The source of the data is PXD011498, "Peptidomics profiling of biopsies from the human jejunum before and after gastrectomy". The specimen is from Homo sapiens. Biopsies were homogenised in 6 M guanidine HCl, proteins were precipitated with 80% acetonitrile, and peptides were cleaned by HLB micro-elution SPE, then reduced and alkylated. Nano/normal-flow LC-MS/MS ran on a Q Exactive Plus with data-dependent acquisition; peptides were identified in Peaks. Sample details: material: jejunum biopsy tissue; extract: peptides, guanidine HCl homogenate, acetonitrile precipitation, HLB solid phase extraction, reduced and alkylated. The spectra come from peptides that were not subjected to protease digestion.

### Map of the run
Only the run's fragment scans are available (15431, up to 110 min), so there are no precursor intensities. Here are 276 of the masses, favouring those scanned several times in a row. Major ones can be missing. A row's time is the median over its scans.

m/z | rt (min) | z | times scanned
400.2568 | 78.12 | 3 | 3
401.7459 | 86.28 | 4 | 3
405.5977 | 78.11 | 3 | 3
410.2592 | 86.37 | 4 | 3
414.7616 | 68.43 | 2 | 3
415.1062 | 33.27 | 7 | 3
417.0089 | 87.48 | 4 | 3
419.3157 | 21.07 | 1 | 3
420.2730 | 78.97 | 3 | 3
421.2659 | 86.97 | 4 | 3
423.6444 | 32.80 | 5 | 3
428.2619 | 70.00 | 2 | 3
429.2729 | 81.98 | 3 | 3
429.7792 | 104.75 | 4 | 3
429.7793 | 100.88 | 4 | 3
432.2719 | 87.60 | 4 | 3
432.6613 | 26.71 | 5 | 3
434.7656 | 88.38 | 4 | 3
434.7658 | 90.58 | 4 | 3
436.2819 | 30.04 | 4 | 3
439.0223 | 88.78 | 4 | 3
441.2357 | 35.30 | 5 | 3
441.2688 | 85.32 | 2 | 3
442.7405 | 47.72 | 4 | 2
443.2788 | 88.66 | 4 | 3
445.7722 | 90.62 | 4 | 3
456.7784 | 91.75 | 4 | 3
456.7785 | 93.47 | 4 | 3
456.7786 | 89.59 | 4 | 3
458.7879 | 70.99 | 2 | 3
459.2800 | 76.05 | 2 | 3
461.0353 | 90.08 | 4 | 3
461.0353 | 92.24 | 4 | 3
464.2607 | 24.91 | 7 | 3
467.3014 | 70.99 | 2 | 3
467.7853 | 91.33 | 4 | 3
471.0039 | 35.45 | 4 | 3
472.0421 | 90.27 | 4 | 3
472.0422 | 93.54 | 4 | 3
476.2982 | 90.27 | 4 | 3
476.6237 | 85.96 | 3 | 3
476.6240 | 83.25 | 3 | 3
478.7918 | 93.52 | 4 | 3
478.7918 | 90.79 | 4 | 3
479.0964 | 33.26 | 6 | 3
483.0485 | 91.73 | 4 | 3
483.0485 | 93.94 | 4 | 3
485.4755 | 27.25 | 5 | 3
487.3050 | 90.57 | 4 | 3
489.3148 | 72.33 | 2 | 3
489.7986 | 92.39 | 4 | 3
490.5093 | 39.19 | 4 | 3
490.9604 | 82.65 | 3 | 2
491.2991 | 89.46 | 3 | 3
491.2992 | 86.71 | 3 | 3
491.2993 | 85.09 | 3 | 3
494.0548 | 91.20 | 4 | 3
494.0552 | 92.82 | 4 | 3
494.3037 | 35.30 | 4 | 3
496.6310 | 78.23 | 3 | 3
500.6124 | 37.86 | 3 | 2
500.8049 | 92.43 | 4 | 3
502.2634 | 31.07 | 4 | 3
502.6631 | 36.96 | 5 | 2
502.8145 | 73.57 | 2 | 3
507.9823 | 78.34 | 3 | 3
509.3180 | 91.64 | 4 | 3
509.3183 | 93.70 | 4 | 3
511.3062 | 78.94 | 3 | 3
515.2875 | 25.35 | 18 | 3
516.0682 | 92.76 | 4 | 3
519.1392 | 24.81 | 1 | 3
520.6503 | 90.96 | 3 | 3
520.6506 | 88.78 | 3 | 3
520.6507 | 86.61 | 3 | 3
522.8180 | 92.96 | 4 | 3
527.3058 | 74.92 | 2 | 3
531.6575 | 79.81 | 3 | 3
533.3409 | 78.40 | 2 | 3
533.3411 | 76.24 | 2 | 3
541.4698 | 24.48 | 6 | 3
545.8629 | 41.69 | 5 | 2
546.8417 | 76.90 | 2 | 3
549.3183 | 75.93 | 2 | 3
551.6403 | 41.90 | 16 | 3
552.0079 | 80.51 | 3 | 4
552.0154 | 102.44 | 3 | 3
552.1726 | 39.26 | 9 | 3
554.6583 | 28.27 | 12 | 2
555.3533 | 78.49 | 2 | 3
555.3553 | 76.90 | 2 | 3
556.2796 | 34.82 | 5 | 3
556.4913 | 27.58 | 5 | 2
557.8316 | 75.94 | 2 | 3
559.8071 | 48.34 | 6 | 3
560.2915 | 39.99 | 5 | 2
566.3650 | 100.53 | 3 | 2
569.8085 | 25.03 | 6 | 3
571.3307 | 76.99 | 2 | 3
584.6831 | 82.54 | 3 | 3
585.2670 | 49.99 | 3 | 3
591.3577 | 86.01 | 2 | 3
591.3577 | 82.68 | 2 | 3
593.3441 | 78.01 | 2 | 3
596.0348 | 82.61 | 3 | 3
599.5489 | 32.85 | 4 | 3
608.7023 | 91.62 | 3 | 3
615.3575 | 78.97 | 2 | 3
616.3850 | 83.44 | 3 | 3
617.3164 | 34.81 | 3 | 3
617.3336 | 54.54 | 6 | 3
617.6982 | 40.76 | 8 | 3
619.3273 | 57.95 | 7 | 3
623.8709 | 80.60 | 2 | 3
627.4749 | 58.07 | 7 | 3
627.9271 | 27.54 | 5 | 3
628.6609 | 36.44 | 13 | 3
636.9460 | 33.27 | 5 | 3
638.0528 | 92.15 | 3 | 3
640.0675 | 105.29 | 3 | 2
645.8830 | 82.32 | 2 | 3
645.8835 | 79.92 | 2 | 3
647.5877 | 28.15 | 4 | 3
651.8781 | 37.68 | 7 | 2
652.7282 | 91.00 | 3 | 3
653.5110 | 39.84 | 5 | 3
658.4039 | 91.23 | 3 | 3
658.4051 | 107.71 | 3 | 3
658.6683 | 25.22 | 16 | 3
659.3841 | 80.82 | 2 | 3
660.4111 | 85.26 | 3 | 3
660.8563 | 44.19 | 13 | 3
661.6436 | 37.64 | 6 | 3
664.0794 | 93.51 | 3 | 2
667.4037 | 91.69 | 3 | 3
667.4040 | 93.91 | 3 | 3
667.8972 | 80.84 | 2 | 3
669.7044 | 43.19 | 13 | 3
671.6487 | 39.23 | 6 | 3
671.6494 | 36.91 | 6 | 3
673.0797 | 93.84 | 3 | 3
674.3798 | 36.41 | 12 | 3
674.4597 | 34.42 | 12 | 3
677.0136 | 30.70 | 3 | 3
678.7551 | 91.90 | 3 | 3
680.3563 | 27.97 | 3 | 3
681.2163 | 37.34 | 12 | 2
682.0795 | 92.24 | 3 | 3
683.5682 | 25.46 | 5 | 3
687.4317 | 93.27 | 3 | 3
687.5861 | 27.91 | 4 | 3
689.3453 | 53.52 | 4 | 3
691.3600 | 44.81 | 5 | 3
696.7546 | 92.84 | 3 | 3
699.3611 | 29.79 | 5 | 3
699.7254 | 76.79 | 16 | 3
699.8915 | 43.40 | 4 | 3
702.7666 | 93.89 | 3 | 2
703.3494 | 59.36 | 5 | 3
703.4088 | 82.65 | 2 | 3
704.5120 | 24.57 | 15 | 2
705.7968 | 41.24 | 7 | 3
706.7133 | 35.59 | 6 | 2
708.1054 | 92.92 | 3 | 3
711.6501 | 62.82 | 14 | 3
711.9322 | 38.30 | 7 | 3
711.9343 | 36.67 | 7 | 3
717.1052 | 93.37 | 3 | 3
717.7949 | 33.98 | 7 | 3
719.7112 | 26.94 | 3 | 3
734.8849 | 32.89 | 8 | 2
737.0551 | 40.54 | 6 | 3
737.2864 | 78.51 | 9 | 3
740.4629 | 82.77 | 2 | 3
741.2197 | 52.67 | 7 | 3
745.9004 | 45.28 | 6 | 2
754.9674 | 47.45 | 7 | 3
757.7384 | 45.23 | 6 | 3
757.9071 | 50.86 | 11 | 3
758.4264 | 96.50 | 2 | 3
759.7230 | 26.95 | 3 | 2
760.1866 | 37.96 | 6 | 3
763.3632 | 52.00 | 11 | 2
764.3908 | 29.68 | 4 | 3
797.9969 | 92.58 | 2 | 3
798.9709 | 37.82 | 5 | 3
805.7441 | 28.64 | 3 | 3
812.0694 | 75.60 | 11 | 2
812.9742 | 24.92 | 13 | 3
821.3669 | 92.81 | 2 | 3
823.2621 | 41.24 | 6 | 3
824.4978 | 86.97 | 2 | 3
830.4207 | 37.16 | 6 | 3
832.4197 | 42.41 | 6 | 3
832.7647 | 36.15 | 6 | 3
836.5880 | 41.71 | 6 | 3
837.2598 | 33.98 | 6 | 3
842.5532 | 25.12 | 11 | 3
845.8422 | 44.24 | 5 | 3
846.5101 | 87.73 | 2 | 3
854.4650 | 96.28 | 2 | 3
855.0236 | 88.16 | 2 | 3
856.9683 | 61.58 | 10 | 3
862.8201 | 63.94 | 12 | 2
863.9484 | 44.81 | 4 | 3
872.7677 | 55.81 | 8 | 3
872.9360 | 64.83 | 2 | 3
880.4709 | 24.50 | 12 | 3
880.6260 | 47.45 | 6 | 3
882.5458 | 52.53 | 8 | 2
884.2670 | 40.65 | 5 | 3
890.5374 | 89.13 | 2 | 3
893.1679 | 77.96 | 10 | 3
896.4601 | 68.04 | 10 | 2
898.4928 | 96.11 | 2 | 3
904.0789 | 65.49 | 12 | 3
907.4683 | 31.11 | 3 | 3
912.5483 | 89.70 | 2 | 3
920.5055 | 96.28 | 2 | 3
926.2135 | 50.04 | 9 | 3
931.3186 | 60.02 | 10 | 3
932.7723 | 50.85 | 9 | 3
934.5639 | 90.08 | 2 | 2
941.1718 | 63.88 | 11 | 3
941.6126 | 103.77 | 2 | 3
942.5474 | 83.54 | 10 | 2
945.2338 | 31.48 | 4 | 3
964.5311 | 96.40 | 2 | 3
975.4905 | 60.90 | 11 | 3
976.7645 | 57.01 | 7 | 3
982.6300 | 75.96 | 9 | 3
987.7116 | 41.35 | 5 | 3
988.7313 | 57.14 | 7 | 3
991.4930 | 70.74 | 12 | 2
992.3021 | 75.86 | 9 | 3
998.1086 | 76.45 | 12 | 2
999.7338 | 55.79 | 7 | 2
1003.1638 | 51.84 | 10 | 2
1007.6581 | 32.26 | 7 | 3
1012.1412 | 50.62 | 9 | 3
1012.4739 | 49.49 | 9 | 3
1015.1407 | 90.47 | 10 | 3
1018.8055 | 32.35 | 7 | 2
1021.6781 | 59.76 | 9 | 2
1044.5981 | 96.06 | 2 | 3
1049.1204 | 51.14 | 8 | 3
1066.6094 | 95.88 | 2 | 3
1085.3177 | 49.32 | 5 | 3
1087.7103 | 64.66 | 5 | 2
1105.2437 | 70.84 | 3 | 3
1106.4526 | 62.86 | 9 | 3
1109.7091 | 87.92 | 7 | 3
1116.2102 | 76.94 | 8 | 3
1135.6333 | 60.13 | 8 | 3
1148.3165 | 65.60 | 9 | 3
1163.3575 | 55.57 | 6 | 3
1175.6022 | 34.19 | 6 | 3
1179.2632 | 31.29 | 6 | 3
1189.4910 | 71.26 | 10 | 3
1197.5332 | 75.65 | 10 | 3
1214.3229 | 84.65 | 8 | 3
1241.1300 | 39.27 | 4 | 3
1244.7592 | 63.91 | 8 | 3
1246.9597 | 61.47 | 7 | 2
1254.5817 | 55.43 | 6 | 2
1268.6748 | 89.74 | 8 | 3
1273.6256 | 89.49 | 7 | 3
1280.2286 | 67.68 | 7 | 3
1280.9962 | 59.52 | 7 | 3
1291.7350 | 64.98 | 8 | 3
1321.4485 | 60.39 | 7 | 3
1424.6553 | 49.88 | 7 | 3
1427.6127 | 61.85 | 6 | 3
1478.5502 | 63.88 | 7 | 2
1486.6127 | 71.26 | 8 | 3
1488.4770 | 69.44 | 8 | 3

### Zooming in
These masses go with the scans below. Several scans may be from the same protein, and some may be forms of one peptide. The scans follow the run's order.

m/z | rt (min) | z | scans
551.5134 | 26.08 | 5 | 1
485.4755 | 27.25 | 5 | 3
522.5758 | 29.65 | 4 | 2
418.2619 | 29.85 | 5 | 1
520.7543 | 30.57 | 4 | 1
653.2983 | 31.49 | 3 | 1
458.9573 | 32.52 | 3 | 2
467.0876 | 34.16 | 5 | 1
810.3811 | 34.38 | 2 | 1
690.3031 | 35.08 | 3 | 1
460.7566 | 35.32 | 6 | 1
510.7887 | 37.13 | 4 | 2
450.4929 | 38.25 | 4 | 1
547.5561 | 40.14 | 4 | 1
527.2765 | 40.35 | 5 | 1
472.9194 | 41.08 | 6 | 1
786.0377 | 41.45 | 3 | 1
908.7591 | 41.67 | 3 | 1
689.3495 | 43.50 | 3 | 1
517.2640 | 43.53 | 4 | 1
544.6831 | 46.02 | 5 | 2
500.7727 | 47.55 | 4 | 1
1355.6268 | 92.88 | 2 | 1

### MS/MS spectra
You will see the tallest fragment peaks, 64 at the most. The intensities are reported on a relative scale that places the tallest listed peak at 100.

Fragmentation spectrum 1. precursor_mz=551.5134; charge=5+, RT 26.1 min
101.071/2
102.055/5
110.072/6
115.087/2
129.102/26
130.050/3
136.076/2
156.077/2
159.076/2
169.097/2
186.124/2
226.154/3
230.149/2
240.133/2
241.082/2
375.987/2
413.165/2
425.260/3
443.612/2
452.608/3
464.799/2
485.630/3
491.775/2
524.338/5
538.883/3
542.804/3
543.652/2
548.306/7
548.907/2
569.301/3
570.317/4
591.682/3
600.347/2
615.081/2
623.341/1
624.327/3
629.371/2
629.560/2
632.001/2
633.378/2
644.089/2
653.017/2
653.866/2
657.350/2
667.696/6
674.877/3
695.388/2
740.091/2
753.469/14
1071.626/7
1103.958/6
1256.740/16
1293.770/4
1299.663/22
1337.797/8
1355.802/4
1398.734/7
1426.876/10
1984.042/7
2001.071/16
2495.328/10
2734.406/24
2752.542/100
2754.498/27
Ions assigned:
- y1 +H, 156.077
- y3 +LR, 425.260
- y6 +TKV, 753.469
- y8^2 +ND, 491.775
- y11 +SET, 1299.663
- y12 +V, 1398.734
- b2 +KT, 230.149
- b9, 1071.626
- b11 +GK, 1256.740
- b12 +V, 1355.802
- b12^3, 452.608
- b13^3 +V, 485.630
- b18, 2001.071
- b18^3, 667.696
- b12-18, 1337.797
- b18-17, 1984.042
- Imm-E, 102.055
- Imm-H, 110.072
Best candidate: KTTTRRIVDGKVVSETNDTKVLRH (prob. 0.90)
Source protein: Keratin, type I cytoskeletal 18 (KRT18, P05783) (or a close relative)

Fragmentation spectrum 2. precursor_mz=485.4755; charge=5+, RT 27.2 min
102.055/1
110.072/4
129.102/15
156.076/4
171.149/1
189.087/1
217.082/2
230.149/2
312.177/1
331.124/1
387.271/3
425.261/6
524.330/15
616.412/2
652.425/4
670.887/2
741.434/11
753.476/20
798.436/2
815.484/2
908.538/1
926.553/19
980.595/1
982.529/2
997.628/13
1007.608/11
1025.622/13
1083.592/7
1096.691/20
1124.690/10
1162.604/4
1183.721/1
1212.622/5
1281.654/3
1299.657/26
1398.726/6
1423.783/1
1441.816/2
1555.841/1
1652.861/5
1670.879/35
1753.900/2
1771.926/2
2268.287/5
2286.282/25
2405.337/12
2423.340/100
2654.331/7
Compared with scan 1, this peptide measures about 330.19 Da lighter. Shared peaks include that scan's y1, y3, y6, y11 and y12. Moved by the same mass: scan 1's b9 to 741.434 (b6 here), b11 to 926.553 (b8 here), b12 to 1025.622 (b9 here), b18 to 1670.879 (b15 here).
Ions assigned:
- y1 +H, 156.076
- y2 +R, 312.177
- y3 +L, 425.261
- y4 +V, 524.330
- y5 +K, 652.425
- y6 +T, 753.476
- y8 +ND, 982.529
- y9 +T, 1083.592
- y10 +E, 1212.622
- y11 +S, 1299.657
- y12 +V, 1398.726
- b6, 741.434
- b8 +GK, 926.553
- b9 +V, 1025.622
- b10 +V, 1124.690
- b12^2 +SE, 670.887
- b13 +T, 1441.816
- b14 +N, 1555.841
- b15 +D, 1670.879
- b16 +T, 1771.926
- b20, 2268.287
- y11-18, 1281.654
- b8-18, 908.538
- b9-18, 1007.608
- b13-18, 1423.783
- b15-18, 1652.861
- b16-18, 1753.900
- a9, 997.628
- a10, 1096.691
- prec, 2423.340
- internal-SE-28, 189.087
- internal-SE, 217.082
- internal-TK, 230.149
- internal-TND, 331.124
- Imm-E, 102.055
- Imm-H, 110.072
Best candidate: TRRIVDGKVVSETNDTKVLRH (prob. 0.99)
Source protein: Keratin, type I cytoskeletal 18 (KRT18, P05783) (or a close relative)

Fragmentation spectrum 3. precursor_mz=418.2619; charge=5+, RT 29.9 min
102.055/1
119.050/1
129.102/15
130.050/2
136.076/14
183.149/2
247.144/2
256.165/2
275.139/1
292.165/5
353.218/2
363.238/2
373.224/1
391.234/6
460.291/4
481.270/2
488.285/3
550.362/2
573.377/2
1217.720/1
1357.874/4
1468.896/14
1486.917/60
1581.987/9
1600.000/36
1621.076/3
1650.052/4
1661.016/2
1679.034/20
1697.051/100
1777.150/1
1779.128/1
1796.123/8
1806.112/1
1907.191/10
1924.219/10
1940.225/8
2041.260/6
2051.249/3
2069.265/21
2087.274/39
Ions assigned:
- y8^2, 481.270
- y12, 1486.917
- y13 +L, 1600.000
- y14 +P, 1697.051
- y15 +V, 1796.123
- y16 +K, 1924.219
- b2 +YK, 292.165
- b3 +V, 391.234
- b4 +P, 488.285
- b16, 1940.225
- y1-18, 130.050
- y12-18, 1468.896
- y13-18, 1581.987
- y14-18, 1679.034
- y16-17, 1907.191
- b2-17, 275.139
- b3-18, 373.224
- a3, 363.238
- a4, 460.291
- prec, 2087.274
- Imm-E, 102.055
- Imm-Y, 136.076
Best candidate: YKVPLIRKKSLRRTLSE (prob. 0.99)
Source protein: Pepsin A-4 (PGA4, P0DJD7) (or a close relative)

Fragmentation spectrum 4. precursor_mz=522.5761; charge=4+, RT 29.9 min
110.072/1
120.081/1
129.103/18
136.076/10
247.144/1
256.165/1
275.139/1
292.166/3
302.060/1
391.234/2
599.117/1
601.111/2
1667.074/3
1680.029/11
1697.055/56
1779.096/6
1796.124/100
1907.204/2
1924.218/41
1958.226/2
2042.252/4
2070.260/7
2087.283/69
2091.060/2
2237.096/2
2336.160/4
The same neutral mass as scan 3, in a different charge state and at about the same time. Recurring here: that scan's b2, b3, y14, y15 and y16.
Ions assigned:
- y14, 1697.055
- y15 +V, 1796.124
- y16 +K, 1924.218
- b2 +YK, 292.166
- b3 +V, 391.234
- y14-17, 1680.029
- y15-17, 1779.096
- y16-17, 1907.204
- b2-17, 275.139
- prec, 2087.283
- Imm-Y, 136.076
Best candidate: YKVPLIRKKSLRRTLSE (prob. 0.60) / anything else (prob. 0.40)
Source protein: Pepsin A-4 (PGA4, P0DJD7) (or a close relative), if the peptide is right

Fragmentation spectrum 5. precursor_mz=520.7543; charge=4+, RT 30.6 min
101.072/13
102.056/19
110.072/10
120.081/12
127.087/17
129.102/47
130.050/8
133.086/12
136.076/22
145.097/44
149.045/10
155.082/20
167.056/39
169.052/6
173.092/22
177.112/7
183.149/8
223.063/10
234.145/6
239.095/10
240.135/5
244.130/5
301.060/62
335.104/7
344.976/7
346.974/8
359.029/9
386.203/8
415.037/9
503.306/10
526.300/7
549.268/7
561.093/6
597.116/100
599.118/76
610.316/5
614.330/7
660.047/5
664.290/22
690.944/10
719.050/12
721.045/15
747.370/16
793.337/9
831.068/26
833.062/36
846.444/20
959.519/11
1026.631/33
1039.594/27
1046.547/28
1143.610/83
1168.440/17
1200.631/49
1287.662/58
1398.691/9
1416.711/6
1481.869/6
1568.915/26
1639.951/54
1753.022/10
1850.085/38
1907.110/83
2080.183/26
Ions assigned:
- y4, 610.316
- y5 +H, 747.370
- y6 +V, 846.444
- y7 +I, 959.519
- y8 +S, 1046.547
- y9 +P, 1143.610
- y10 +G, 1200.631
- y11 +S, 1287.662
- y12 +E, 1416.711
- b3 +KQE, 386.203
- b4 +Y, 549.268
- b5 +D, 664.290
- b6 +E, 793.337
- y12-18, 1398.691
- b2-17, 240.135
- Imm-Q, 101.072
- Imm-E, 102.056
- Imm-H, 110.072
- Imm-F, 120.081
- Imm-Y, 136.076
Best candidate: KQEYDESGPSIVHRKC[+57.0215]F (prob. 0.99)
Source protein: Actin, cytoplasmic 1 (ACTB, P60709) (or a close relative)

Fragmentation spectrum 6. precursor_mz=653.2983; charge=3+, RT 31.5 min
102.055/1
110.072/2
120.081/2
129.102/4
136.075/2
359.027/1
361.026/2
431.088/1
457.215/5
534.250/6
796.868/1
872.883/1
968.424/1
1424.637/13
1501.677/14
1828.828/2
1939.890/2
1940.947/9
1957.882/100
Ions assigned:
- y4, 534.250
- y12, 1501.677
- y15^2 +GGE, 872.883
- b5, 457.215
- b13, 1424.637
- prec, 1957.882
- Imm-E, 102.055
- Imm-F, 120.081
- Imm-Y, 136.075
Best candidate: GRGGEPRAYFMSDTREE (prob. 0.60) / anything else (prob. 0.40)
Source protein: Secretogranin-1 (CHGB, P05060), if the peptide is right

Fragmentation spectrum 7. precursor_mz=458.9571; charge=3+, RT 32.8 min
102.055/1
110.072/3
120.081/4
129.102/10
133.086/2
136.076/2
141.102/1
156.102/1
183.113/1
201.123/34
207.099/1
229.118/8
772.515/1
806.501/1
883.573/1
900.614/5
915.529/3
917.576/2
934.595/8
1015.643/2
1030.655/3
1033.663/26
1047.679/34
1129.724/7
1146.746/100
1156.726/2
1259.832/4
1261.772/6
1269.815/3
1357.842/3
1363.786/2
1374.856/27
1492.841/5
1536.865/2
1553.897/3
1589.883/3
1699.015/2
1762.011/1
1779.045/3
Ions assigned:
- y7, 772.515
- y8 +K, 900.614
- y10 +FV, 1146.746
- y11 +D, 1261.772
- b2 +LD, 229.118
- b10, 1156.726
- y1-18, 102.055
- y8-17, 883.573
- y10-17, 1129.724
- a2, 201.123
- prec, 1374.856
- Imm-F, 120.081
Best candidate: LDFVKIITILVT (prob. 0.90)
Source protein: Neutral amino acid transporter B(0) (SLC1A5, Q15758)

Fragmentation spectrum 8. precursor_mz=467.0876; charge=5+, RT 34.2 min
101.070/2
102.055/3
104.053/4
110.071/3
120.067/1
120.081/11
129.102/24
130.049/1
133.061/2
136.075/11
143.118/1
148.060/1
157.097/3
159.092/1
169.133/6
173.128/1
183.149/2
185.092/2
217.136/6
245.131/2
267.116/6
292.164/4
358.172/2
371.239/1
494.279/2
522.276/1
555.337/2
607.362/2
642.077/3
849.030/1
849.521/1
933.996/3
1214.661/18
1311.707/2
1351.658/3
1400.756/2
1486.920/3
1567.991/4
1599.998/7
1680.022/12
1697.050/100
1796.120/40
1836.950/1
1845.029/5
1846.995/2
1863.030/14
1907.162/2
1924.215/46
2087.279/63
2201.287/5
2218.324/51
Against scan 3, the neutral mass is about 244.13 Da heavier. The peaks in common include that scan's y12, y13, y14, y15 and y16.
Ions assigned:
- y1 +E, 148.060
- y12, 1486.920
- y13 +L, 1599.998
- y14 +P, 1697.050
- y14^2, 849.030
- y15 +V, 1796.120
- y16 +K, 1924.215
- y16^3, 642.077
- y17 +Y, 2087.279
- y18 +M, 2218.324
- b2 +IM, 245.131
- y1-18, 130.049
- y14-17, 1680.022
- y18-17, 2201.287
- a2, 217.136
- internal-YK, 292.164
- internal-RTL, 371.239
- internal-MYKV, 522.276
- Imm-E, 102.055
- Imm-M, 104.053
- Imm-Y, 136.075
Best candidate: IMYKVPLIRKKSLRRTLSE (prob. 0.90)
Source protein: Pepsin A-4 (PGA4, P0DJD7) (or a close relative)

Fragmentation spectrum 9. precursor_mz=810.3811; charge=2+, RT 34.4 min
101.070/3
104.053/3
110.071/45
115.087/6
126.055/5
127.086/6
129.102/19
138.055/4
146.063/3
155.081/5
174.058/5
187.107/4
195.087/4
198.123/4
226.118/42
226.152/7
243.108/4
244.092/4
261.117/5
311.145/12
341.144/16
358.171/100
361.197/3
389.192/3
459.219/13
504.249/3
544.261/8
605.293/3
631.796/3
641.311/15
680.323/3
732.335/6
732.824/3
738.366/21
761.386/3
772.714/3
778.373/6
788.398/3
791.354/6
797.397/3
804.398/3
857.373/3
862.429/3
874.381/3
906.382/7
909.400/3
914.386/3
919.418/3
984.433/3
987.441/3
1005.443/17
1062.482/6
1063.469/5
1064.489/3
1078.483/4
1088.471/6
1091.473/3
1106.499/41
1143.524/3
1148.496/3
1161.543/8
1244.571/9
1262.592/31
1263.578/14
Ions assigned:
- y2 +QN, 261.117
- y3 +P, 358.171
- y4 +T, 459.219
- y13^2, 732.335
- b7, 761.386
- b10 +GED, 1062.482
- b11 +V, 1161.543
- b12 +T, 1262.592
- b12^2, 631.796
- b13^2 +P, 680.323
- y2-18, 243.108
- y2-17, 244.092
- y3-17, 341.144
- b11-18, 1143.524
- b12-18, 1244.571
- a2, 129.102
- a3, 226.152
- internal-PKDYT, 605.293
- Imm-Q, 101.070
Best candidate: GVPKDYTGEDVTPQN (prob. 0.90)
Source protein: Legumain (LGMN, Q99538)

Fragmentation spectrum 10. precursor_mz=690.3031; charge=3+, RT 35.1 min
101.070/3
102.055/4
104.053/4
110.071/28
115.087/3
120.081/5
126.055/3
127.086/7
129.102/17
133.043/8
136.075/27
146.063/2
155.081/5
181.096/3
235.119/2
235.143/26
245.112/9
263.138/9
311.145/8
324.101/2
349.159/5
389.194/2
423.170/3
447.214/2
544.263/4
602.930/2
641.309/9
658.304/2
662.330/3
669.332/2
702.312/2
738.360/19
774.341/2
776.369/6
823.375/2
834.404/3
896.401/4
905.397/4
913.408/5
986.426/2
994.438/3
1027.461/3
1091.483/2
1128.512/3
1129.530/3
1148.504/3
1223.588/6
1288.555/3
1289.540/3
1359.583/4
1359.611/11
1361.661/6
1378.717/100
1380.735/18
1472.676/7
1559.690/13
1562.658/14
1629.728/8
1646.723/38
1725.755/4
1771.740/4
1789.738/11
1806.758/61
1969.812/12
Ions assigned:
- y2 +PE, 245.112
- y5 +RFN, 662.330
- y6 +N, 776.369
- y8 +NH, 1027.461
- y9 +T, 1128.512
- y10 +C[+57.0215], 1288.555
- y11 +A, 1359.583
- y12 +L, 1472.676
- y13 +S, 1559.690
- y14 +S, 1646.723
- y15 +C[+57.0215], 1806.758
- y16 +Y, 1969.812
- b2 +VY, 263.138
- b3 +C[+57.0215], 423.170
- y7-17, 896.401
- y14-17, 1629.728
- y15-17, 1789.738
- a2, 235.143
- internal-YC[+57.0215], 324.101
- Imm-E, 102.055
- Imm-H, 110.071
- Imm-F, 120.081
- Imm-C(cam), 133.043
- Imm-Y, 136.075
Best candidate: VYC[+57.0215]SSLAC[+57.0215]TNHNRFNPE (prob. 0.99)
Source protein: Pepsin A-4 (PGA4, P0DJD7) (or a close relative)

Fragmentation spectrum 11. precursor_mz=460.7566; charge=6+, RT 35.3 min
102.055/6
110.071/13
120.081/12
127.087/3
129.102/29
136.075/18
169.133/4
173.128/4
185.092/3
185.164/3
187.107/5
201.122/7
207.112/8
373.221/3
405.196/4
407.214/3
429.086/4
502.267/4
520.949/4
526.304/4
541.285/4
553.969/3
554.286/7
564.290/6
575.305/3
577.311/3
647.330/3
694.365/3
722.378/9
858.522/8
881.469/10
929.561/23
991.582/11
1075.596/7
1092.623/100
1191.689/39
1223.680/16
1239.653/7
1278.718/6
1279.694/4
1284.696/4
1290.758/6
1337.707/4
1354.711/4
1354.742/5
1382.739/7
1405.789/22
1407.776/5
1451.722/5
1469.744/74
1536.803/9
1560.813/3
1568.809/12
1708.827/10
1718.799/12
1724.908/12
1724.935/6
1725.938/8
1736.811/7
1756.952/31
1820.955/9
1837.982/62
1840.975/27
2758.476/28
Ions assigned:
- y6^2, 373.221
- y7 +L, 858.522
- y8 +A, 929.561
- y9 +Y, 1092.623
- y10 +V, 1191.689
- y11 +V, 1290.758
- y12 +D, 1405.789
- y13 +M, 1536.803
- b9^2, 526.304
- b11 +TA, 1223.680
- b12 +M, 1354.711
- b13 +D, 1469.744
- b14 +V, 1568.809
- y1-18, 102.055
- y9-17, 1075.596
- b12-17, 1337.707
- b13-18, 1451.722
- internal-TV-28, 173.128
- internal-TV, 201.122
- Imm-H, 110.071
- Imm-Y, 136.075
Best candidate: TEHAKRKTVTAMDVVYALKRQGRT (prob. 0.90)
Source protein: Histone H4 (H4C1, P62805)

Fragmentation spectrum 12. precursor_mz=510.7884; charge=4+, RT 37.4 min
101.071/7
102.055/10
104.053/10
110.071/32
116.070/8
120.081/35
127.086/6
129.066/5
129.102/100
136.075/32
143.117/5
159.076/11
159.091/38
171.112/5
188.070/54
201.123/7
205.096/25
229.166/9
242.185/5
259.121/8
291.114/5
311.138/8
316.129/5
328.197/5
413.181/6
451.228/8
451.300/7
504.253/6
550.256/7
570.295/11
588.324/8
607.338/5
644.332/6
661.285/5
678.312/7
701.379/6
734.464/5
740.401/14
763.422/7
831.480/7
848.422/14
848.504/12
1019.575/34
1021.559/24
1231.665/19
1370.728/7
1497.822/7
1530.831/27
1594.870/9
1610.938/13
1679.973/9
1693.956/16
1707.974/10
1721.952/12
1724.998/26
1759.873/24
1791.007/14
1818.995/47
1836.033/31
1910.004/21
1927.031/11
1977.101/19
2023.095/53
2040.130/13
Ions assigned:
- y1 +W, 205.096
- y15, 1927.031
- b2 +LK, 242.185
- b6, 734.464
- b7 +N, 848.504
- b14, 1707.974
- b15 +Q, 1836.033
- y2-17, 316.129
- y3-17, 413.181
- y7-17^2, 504.253
- y15-17, 1910.004
- b7-17, 831.480
- b15-17, 1818.995
- a14, 1679.973
- prec, 2040.130
- internal-PARKYF, 763.422
- Imm-Q, 101.071
- Imm-H, 110.071
- Imm-F, 120.081
- Imm-Y, 136.075
- Imm-W, 159.091
Best candidate: LKKHNLNPARKYFPQW (prob. 0.90)
Source protein: Pepsin A-4 (PGA4, P0DJD7) (or a close relative)

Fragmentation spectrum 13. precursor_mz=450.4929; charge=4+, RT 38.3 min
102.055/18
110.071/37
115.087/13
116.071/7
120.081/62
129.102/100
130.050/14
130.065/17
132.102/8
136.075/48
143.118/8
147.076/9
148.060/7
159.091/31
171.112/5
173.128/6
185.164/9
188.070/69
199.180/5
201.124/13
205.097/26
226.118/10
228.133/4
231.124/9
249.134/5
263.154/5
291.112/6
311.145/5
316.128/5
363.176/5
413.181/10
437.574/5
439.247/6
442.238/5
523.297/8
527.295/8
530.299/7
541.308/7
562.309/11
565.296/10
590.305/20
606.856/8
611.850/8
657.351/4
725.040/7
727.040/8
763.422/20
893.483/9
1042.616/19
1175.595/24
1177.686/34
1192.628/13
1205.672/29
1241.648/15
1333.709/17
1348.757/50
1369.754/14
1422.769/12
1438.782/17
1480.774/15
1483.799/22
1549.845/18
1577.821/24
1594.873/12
Ions assigned:
- y1 +W, 205.097
- y9, 1192.628
- b10^2, 611.850
- b11 +F, 1369.754
- b13 +PQ, 1594.873
- y2-17, 316.128
- y3-17, 413.181
- y9-17, 1175.595
- b2-17, 249.134
- b3-17, 363.176
- b5-17, 590.305
- b10-17, 1205.672
- b13-17, 1577.821
- Imm-H, 110.071
- Imm-F, 120.081
- Imm-Y, 136.075
- Imm-W, 159.091
Best candidate: KHNLNPARKYFPQW (prob. 0.90)
Source protein: Pepsin A-4 (PGA4, P0DJD7) (or a close relative)

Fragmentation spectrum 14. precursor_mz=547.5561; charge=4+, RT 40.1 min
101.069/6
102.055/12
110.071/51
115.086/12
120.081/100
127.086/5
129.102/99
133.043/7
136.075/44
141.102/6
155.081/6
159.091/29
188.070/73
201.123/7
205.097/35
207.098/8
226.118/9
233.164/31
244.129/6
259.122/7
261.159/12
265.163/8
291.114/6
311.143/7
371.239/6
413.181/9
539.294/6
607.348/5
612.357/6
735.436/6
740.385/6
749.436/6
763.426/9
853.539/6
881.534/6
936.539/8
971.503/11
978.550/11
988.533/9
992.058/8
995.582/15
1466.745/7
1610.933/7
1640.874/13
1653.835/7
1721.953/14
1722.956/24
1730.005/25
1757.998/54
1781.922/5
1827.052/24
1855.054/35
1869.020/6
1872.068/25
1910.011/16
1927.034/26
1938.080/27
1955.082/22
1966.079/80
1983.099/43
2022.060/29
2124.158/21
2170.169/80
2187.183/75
Against scan 12, this peptide measures about 147.07 Da heavier. The peaks in common include that scan's y1 and y15. Shifted by that mass: scan 12's b6 to 881.534 (b7 here), b7 to 995.582 (b8 here), b14 to 1855.054 (b15 here), b15 to 1983.099 (b16 here).
Ions assigned:
- y1 +W, 205.097
- y15, 1927.034
- b2 +FL, 261.159
- b7, 881.534
- b8 +N, 995.582
- b13, 1610.933
- b14 +F, 1757.998
- b15 +P, 1855.054
- b16 +Q, 1983.099
- b16^2, 992.058
- y3-17, 413.181
- y13-17, 1653.835
- y14-17, 1781.922
- y15-17, 1910.011
- b3-18, 371.239
- b8-17, 978.550
- b16-17, 1966.079
- a2, 233.164
- a7, 853.539
- a14, 1730.005
- a15, 1827.052
- prec, 2187.183
- internal-PQ, 226.118
- internal-PARKYF, 763.426
- Imm-H, 110.071
- Imm-F, 120.081
- Imm-Y, 136.075
- Imm-W, 159.091
Best candidate: FLKKHNLNPARKYFPQW (prob. 0.90)
Source protein: Pepsin A-4 (PGA4, P0DJD7) (or a close relative)

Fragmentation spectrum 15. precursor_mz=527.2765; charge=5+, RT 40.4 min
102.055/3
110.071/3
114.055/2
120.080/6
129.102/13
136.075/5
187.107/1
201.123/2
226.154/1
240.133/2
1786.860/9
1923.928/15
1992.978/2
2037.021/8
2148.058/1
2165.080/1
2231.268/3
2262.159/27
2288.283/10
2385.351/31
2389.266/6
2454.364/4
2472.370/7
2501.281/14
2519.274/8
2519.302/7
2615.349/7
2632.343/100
Ions assigned:
- y14, 1786.860
- y15 +H, 1923.928
- y16 +L, 2037.021
- y17 +K, 2165.080
- y18 +P, 2262.159
- y20 +EK, 2519.302
- b1 +[+42.0106]-A, 114.055
- b20, 2501.281
- y17-17, 2148.058
- prec, 2632.343
- Imm-E, 102.055
- Imm-H, 110.071
- Imm-F, 120.080
- Imm-Y, 136.075
Best candidate: [+42.0106]-AEKPKLHYFNARGRMESTRWL (prob. 0.90)
Source protein: Glutathione S-transferase A1 (GSTA1, P08263)

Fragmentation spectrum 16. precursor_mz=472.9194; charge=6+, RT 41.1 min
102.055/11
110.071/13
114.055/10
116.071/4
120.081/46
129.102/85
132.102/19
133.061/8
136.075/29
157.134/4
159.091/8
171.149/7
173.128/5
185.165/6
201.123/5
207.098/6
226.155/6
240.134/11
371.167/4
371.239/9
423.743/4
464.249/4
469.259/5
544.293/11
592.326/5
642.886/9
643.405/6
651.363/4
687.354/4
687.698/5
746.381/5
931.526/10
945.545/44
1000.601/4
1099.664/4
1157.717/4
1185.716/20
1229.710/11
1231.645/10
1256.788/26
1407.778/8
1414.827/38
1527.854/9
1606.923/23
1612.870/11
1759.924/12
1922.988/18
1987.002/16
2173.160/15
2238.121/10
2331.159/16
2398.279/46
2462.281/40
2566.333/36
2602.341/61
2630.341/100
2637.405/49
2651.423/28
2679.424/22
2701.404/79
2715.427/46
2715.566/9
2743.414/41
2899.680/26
Ions assigned:
- y12^2, 746.381
- y20, 2462.281
- y20^2, 1231.645
- b1 +[+42.0106]-A, 114.055
- b7^2, 423.743
- b16, 1987.002
- b19 +STR, 2331.159
- b21 +WL, 2630.341
- b22 +L, 2743.414
- y14-64, 1612.870
- y15-64, 1759.924
- y16-64, 1922.988
- y20-64, 2398.279
- y22-18, 2701.404
- b21-64, 2566.333
- b22-64, 2679.424
- a21, 2602.341
- a22, 2715.427
- Imm-E, 102.055
- Imm-H, 110.071
- Imm-F, 120.081
- Imm-Y, 136.075
- Imm-W, 159.091
Best candidate: [+42.0106]-AEKPKLHYFNARGRM[+15.9949]ESTRWLLA (prob. 0.85) / anything else (prob. 0.15)
Source protein: Glutathione S-transferase A1 (GSTA1, P08263)

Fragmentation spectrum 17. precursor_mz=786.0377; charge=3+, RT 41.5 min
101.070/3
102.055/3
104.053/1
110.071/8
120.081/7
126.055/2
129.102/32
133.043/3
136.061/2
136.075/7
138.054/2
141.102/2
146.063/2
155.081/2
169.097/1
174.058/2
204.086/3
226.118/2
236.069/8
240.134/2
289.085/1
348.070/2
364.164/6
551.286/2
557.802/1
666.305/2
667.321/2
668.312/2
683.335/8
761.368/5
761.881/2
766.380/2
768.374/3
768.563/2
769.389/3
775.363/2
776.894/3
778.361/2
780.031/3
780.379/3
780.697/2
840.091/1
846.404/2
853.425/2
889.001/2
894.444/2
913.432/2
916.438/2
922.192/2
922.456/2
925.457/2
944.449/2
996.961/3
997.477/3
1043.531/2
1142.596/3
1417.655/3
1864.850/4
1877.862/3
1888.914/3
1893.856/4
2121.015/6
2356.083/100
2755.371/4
Ions assigned:
- y2 +C[+57.0215]G, 236.069
- y3 +K, 364.164
- y6 +GFV, 667.321
- y7 +T, 768.374
- b1 +[+42.0106]-M, 174.058
- b2 +D, 289.085
- b9, 1043.531
- b10 +V, 1142.596
- b12 +C[+57.0215]D, 1417.655
- b17, 1893.856
- b18^2 +V, 996.961
- b19 +K, 2121.015
- a1, 146.063
- prec-18^3, 780.031
- prec, 2356.083
- Imm-Q, 101.070
- Imm-M, 104.053
- Imm-F, 120.081
- Imm-C(cam), 133.043
Best candidate: [+42.0106]-MDSQGRKVVVC[+57.0215]DNGTGFVKC[+57.0215]G (prob. 0.90)
Source protein: Actin-related protein 2 (ACTR2, P61160)

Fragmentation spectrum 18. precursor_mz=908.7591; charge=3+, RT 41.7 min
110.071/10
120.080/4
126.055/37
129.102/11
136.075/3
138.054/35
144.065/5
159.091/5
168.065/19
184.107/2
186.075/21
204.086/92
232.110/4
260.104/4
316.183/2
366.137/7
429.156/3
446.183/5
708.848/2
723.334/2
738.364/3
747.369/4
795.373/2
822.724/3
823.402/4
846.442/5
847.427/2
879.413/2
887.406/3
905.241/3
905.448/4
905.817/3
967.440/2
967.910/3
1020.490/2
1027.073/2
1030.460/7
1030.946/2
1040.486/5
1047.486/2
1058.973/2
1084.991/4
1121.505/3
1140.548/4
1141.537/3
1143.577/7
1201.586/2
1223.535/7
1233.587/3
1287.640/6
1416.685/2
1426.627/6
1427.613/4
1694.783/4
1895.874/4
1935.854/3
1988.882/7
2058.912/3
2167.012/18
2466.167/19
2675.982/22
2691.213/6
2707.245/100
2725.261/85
Compared with scan 5, this peptide measures about 644.27 Da heavier. The peaks in common include scan 5's y5, y6, y11 and y12. Moved by the same mass: that scan's b3 to 1030.460 (b8 here).
Ions assigned:
- y5, 747.369
- y6 +V, 846.442
- y11, 1287.640
- y12 +E, 1416.685
- y12^2, 708.848
- y14 +YD, 1694.783
- y17^2 +KQE, 1040.486
- y18 +S, 2167.012
- y19^2 +I, 1140.548
- y20 +W, 2466.167
- y20^2, 1233.587
- y20^3, 822.724
- b8, 1030.460
- y16-18^2, 967.440
- Imm-H, 110.071
- Imm-F, 120.080
- Imm-Y, 136.075
- Imm-W, 159.091
Best candidate: [-17.0265]-QM[+15.9949]WISKQEYDESGPSIVHRKC[+57.0215]F (prob. 0.90)
Source protein: Actin, cytoplasmic 1 (ACTB, P60709) (or a close relative)

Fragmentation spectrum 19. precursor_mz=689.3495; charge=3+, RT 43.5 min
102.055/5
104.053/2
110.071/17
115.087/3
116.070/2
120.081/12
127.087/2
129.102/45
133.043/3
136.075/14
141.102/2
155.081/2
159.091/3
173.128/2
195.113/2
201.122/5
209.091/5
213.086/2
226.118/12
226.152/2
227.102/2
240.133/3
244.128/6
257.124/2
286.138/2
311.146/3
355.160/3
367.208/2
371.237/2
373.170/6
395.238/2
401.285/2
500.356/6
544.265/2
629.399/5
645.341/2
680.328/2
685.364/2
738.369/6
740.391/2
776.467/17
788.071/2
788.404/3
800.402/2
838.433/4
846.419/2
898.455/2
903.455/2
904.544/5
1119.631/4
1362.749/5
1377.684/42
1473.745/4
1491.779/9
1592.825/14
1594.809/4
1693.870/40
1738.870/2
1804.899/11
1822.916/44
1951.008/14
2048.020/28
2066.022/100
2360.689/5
Ions assigned:
- y3 +RLL, 401.285
- y4 +V, 500.356
- y5 +E, 629.399
- y6 +F, 776.467
- y11, 1362.749
- y12 +E, 1491.779
- y13 +T, 1592.825
- y14 +T, 1693.870
- y15 +E, 1822.916
- y16 +K, 1951.008
- b2 +DK, 244.128
- b3 +E, 373.170
- y13-17^2, 788.404
- y14-18^2, 838.433
- y15-18, 1804.899
- y15-17^2, 903.455
- b2-18, 226.118
- b2-17, 227.102
- b3-18, 355.160
- Imm-E, 102.055
- Imm-F, 120.081
Best candidate: DKETTENENTKFEVRLL (prob. 0.99)
Source protein: Secretogranin-1 (CHGB, P05060)

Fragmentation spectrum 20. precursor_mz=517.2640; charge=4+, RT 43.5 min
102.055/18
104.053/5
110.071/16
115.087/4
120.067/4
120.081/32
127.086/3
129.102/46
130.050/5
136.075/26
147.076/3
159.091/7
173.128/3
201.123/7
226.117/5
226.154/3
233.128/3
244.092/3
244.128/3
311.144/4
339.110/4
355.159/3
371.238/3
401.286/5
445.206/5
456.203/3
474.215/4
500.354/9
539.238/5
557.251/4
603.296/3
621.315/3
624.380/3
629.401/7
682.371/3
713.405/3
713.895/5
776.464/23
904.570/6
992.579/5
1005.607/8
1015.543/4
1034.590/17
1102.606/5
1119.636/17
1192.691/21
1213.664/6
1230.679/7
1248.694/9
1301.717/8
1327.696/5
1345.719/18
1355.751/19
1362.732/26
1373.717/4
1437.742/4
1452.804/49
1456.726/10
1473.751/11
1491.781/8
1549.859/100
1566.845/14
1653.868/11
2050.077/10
Same neutral mass as scan 19, at another charge and at about the same time. The peaks in common include scan 19's b2, y3, y4, y5, y6, y11 and y12.
Ions assigned:
- y3 +RLL, 401.286
- y4 +V, 500.354
- y5 +E, 629.401
- y6 +F, 776.464
- y7 +K, 904.570
- y8 +T, 1005.607
- y9 +N, 1119.636
- y10 +E, 1248.694
- y11 +N, 1362.732
- y12 +E, 1491.781
- b2 +DK, 244.128
- b4 +ET, 474.215
- y9-17, 1102.606
- y10-18, 1230.679
- y11-17, 1345.719
- y12-18, 1473.751
- b2-18, 226.117
- b3-18, 355.159
- b4-18, 456.203
- b5-18, 557.251
- Imm-E, 102.055
- Imm-F, 120.081
Best candidate: DKETTENENTKFEVRLL (prob. 0.98)
Source protein: Secretogranin-1 (CHGB, P05060)

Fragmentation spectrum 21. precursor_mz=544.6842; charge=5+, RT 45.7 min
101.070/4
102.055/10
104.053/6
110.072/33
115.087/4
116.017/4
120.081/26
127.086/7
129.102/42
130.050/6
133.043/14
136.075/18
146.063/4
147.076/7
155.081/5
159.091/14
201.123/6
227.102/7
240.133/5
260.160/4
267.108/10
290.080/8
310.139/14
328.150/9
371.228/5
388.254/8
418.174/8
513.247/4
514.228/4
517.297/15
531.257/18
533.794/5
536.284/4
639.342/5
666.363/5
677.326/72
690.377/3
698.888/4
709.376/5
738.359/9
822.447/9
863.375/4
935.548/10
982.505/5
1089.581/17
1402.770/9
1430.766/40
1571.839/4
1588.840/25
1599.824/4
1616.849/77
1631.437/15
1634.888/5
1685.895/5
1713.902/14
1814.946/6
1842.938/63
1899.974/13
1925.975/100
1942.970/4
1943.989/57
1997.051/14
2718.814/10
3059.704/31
Ions assigned:
- y1 +Q, 147.076
- y2 +I, 260.160
- y3 +K, 388.254
- y4 +E, 517.297
- y5 +C[+57.0215], 677.326
- b2 +HE, 267.108
- b5 +WKK, 709.376
- b7 +LI, 935.548
- b8^2 +M, 533.794
- b11 +VQH, 1430.766
- b12 +W, 1616.849
- b13 +P, 1713.902
- b14 +E, 1842.938
- b15 +T, 1943.989
- y1-17, 130.050
- y3-17, 371.228
- b12-17, 1599.824
- b15-18, 1925.975
- a11, 1402.770
- a13, 1685.895
- a14, 1814.946
- internal-TV, 201.123
- internal-PE, 227.102
- internal-C[+57.0215]E, 290.080
- internal-PET-18, 310.139
- internal-PET, 328.150
- internal-C[+57.0215]EK, 418.174
- internal-WPET, 514.228
- internal-C[+57.0215]EKI, 531.257
- Imm-Q, 101.070
- Imm-E, 102.055
- Imm-M, 104.053
- Imm-H, 110.072
- Imm-C(cam), 133.043
- Imm-W, 159.091
Best candidate: HEWKKLIMVQHWPETVC[+57.0215]EKIQ (prob. 0.99)
Source protein: Ribonuclease T2 (RNASET2, O00584)

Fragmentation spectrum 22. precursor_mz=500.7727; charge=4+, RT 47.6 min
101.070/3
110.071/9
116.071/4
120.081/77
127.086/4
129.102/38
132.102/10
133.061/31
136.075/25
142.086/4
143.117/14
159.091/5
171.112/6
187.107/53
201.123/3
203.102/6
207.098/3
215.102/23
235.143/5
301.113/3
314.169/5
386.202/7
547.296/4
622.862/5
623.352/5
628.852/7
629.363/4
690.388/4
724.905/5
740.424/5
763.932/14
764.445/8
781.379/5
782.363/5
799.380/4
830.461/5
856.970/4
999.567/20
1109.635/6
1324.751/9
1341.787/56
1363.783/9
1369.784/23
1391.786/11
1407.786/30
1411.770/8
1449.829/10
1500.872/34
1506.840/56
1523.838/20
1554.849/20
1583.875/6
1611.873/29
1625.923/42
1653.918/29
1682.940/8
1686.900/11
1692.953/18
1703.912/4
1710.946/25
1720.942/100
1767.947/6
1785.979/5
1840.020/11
Ions assigned:
- y2 +GG, 133.061
- y14, 1523.838
- y15 +Y, 1686.900
- y16 +V, 1785.979
- b2 +DV, 215.102
- b3 +V, 314.169
- b13, 1500.872
- b15 +YG, 1720.942
- b16^3 +F, 623.352
- y16-18, 1767.947
- b12-18, 1369.784
- b15-17, 1703.912
- a2, 187.107
- a15, 1692.953
- Imm-Q, 101.070
- Imm-F, 120.081
- Imm-Y, 136.075
Best candidate: DVVYALKRQGRTLYGFGG (prob. 0.90)
Source protein: Histone H4 (H4C1, P62805)

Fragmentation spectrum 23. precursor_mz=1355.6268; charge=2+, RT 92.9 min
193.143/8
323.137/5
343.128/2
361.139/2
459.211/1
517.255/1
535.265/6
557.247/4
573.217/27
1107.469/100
Ions assigned: none
Best candidate: unidentified

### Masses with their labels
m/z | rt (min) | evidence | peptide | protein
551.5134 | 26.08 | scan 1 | KTTTRRIVDGKVVSETNDTKVLRH | KRT18 (or a close relative)
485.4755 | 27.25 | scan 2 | TRRIVDGKVVSETNDTKVLRH | KRT18 (or a close relative)
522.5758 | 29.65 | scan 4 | YKVPLIRKKSLRRTLSE (uncertain) | PGA4 (or a close relative), if the peptide is right
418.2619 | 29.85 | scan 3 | YKVPLIRKKSLRRTLSE | PGA4 (or a close relative)
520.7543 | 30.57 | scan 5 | KQEYDESGPSIVHRKC[+57.0215]F | ACTB (or a close relative)
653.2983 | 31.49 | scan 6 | GRGGEPRAYFMSDTREE (uncertain) | CHGB, if the peptide is right
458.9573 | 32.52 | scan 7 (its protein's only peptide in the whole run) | LDFVKIITILVT | SLC1A5 (rests on one peptide)
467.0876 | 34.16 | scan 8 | IMYKVPLIRKKSLRRTLSE | PGA4 (or a close relative)
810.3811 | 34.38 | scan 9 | GVPKDYTGEDVTPQN | LGMN
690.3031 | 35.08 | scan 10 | VYC[+57.0215]SSLAC[+57.0215]TNHNRFNPE | PGA4 (or a close relative)
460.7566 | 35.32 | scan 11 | TEHAKRKTVTAMDVVYALKRQGRT | H4C1
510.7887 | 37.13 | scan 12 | LKKHNLNPARKYFPQW | PGA4 (or a close relative)
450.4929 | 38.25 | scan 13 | KHNLNPARKYFPQW | PGA4 (or a close relative)
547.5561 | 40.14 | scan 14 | FLKKHNLNPARKYFPQW | PGA4 (or a close relative)
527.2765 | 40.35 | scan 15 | [+42.0106]-AEKPKLHYFNARGRMESTRWL | GSTA1
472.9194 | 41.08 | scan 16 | [+42.0106]-AEKPKLHYFNARGRM[+15.9949]ESTRWLLA | GSTA1
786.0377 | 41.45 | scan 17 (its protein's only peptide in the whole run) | [+42.0106]-MDSQGRKVVVC[+57.0215]DNGTGFVKC[+57.0215]G | ACTR2 (rests on one peptide)
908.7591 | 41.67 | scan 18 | [-17.0265]-QM[+15.9949]WISKQEYDESGPSIVHRKC[+57.0215]F | ACTB (or a close relative)
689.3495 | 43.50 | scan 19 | DKETTENENTKFEVRLL | CHGB
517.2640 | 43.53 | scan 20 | DKETTENENTKFEVRLL | CHGB
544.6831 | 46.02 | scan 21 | HEWKKLIMVQHWPETVC[+57.0215]EKIQ | RNASET2
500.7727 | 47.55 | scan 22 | DVVYALKRQGRTLYGFGG | H4C1
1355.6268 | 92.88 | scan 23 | unknown | -

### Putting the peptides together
- Scans 1 and 2: 2 peptides of Keratin, type I cytoskeletal 18 (KRT18, P05783). These scans cover residues 407-430 of its 430 residues.
- Scans 3, 8, 10, 12, 13 and 14: 6 peptides of Pepsin A-4 (PGA4, P0DJD7). These scans cover residues 16-34, 41-57 and 105-121 of its 388 residues. Each could also come from a close relative. Scan 4 may belong here too.
- Scans 5 and 18: 2 peptides of Actin, cytoplasmic 1 (ACTB, P60709). These scans cover residues 354-375 of its 375 residues. Each could also come from a close relative.
- Scans 11 and 22: 2 peptides of Histone H4 (H4C1, P62805). These scans cover residues 74-103 of its 103 residues.
- Scans 15 and 16: 2 peptides of Glutathione S-transferase A1 (GSTA1, P08263). These scans cover residues 2-24 of its 222 residues.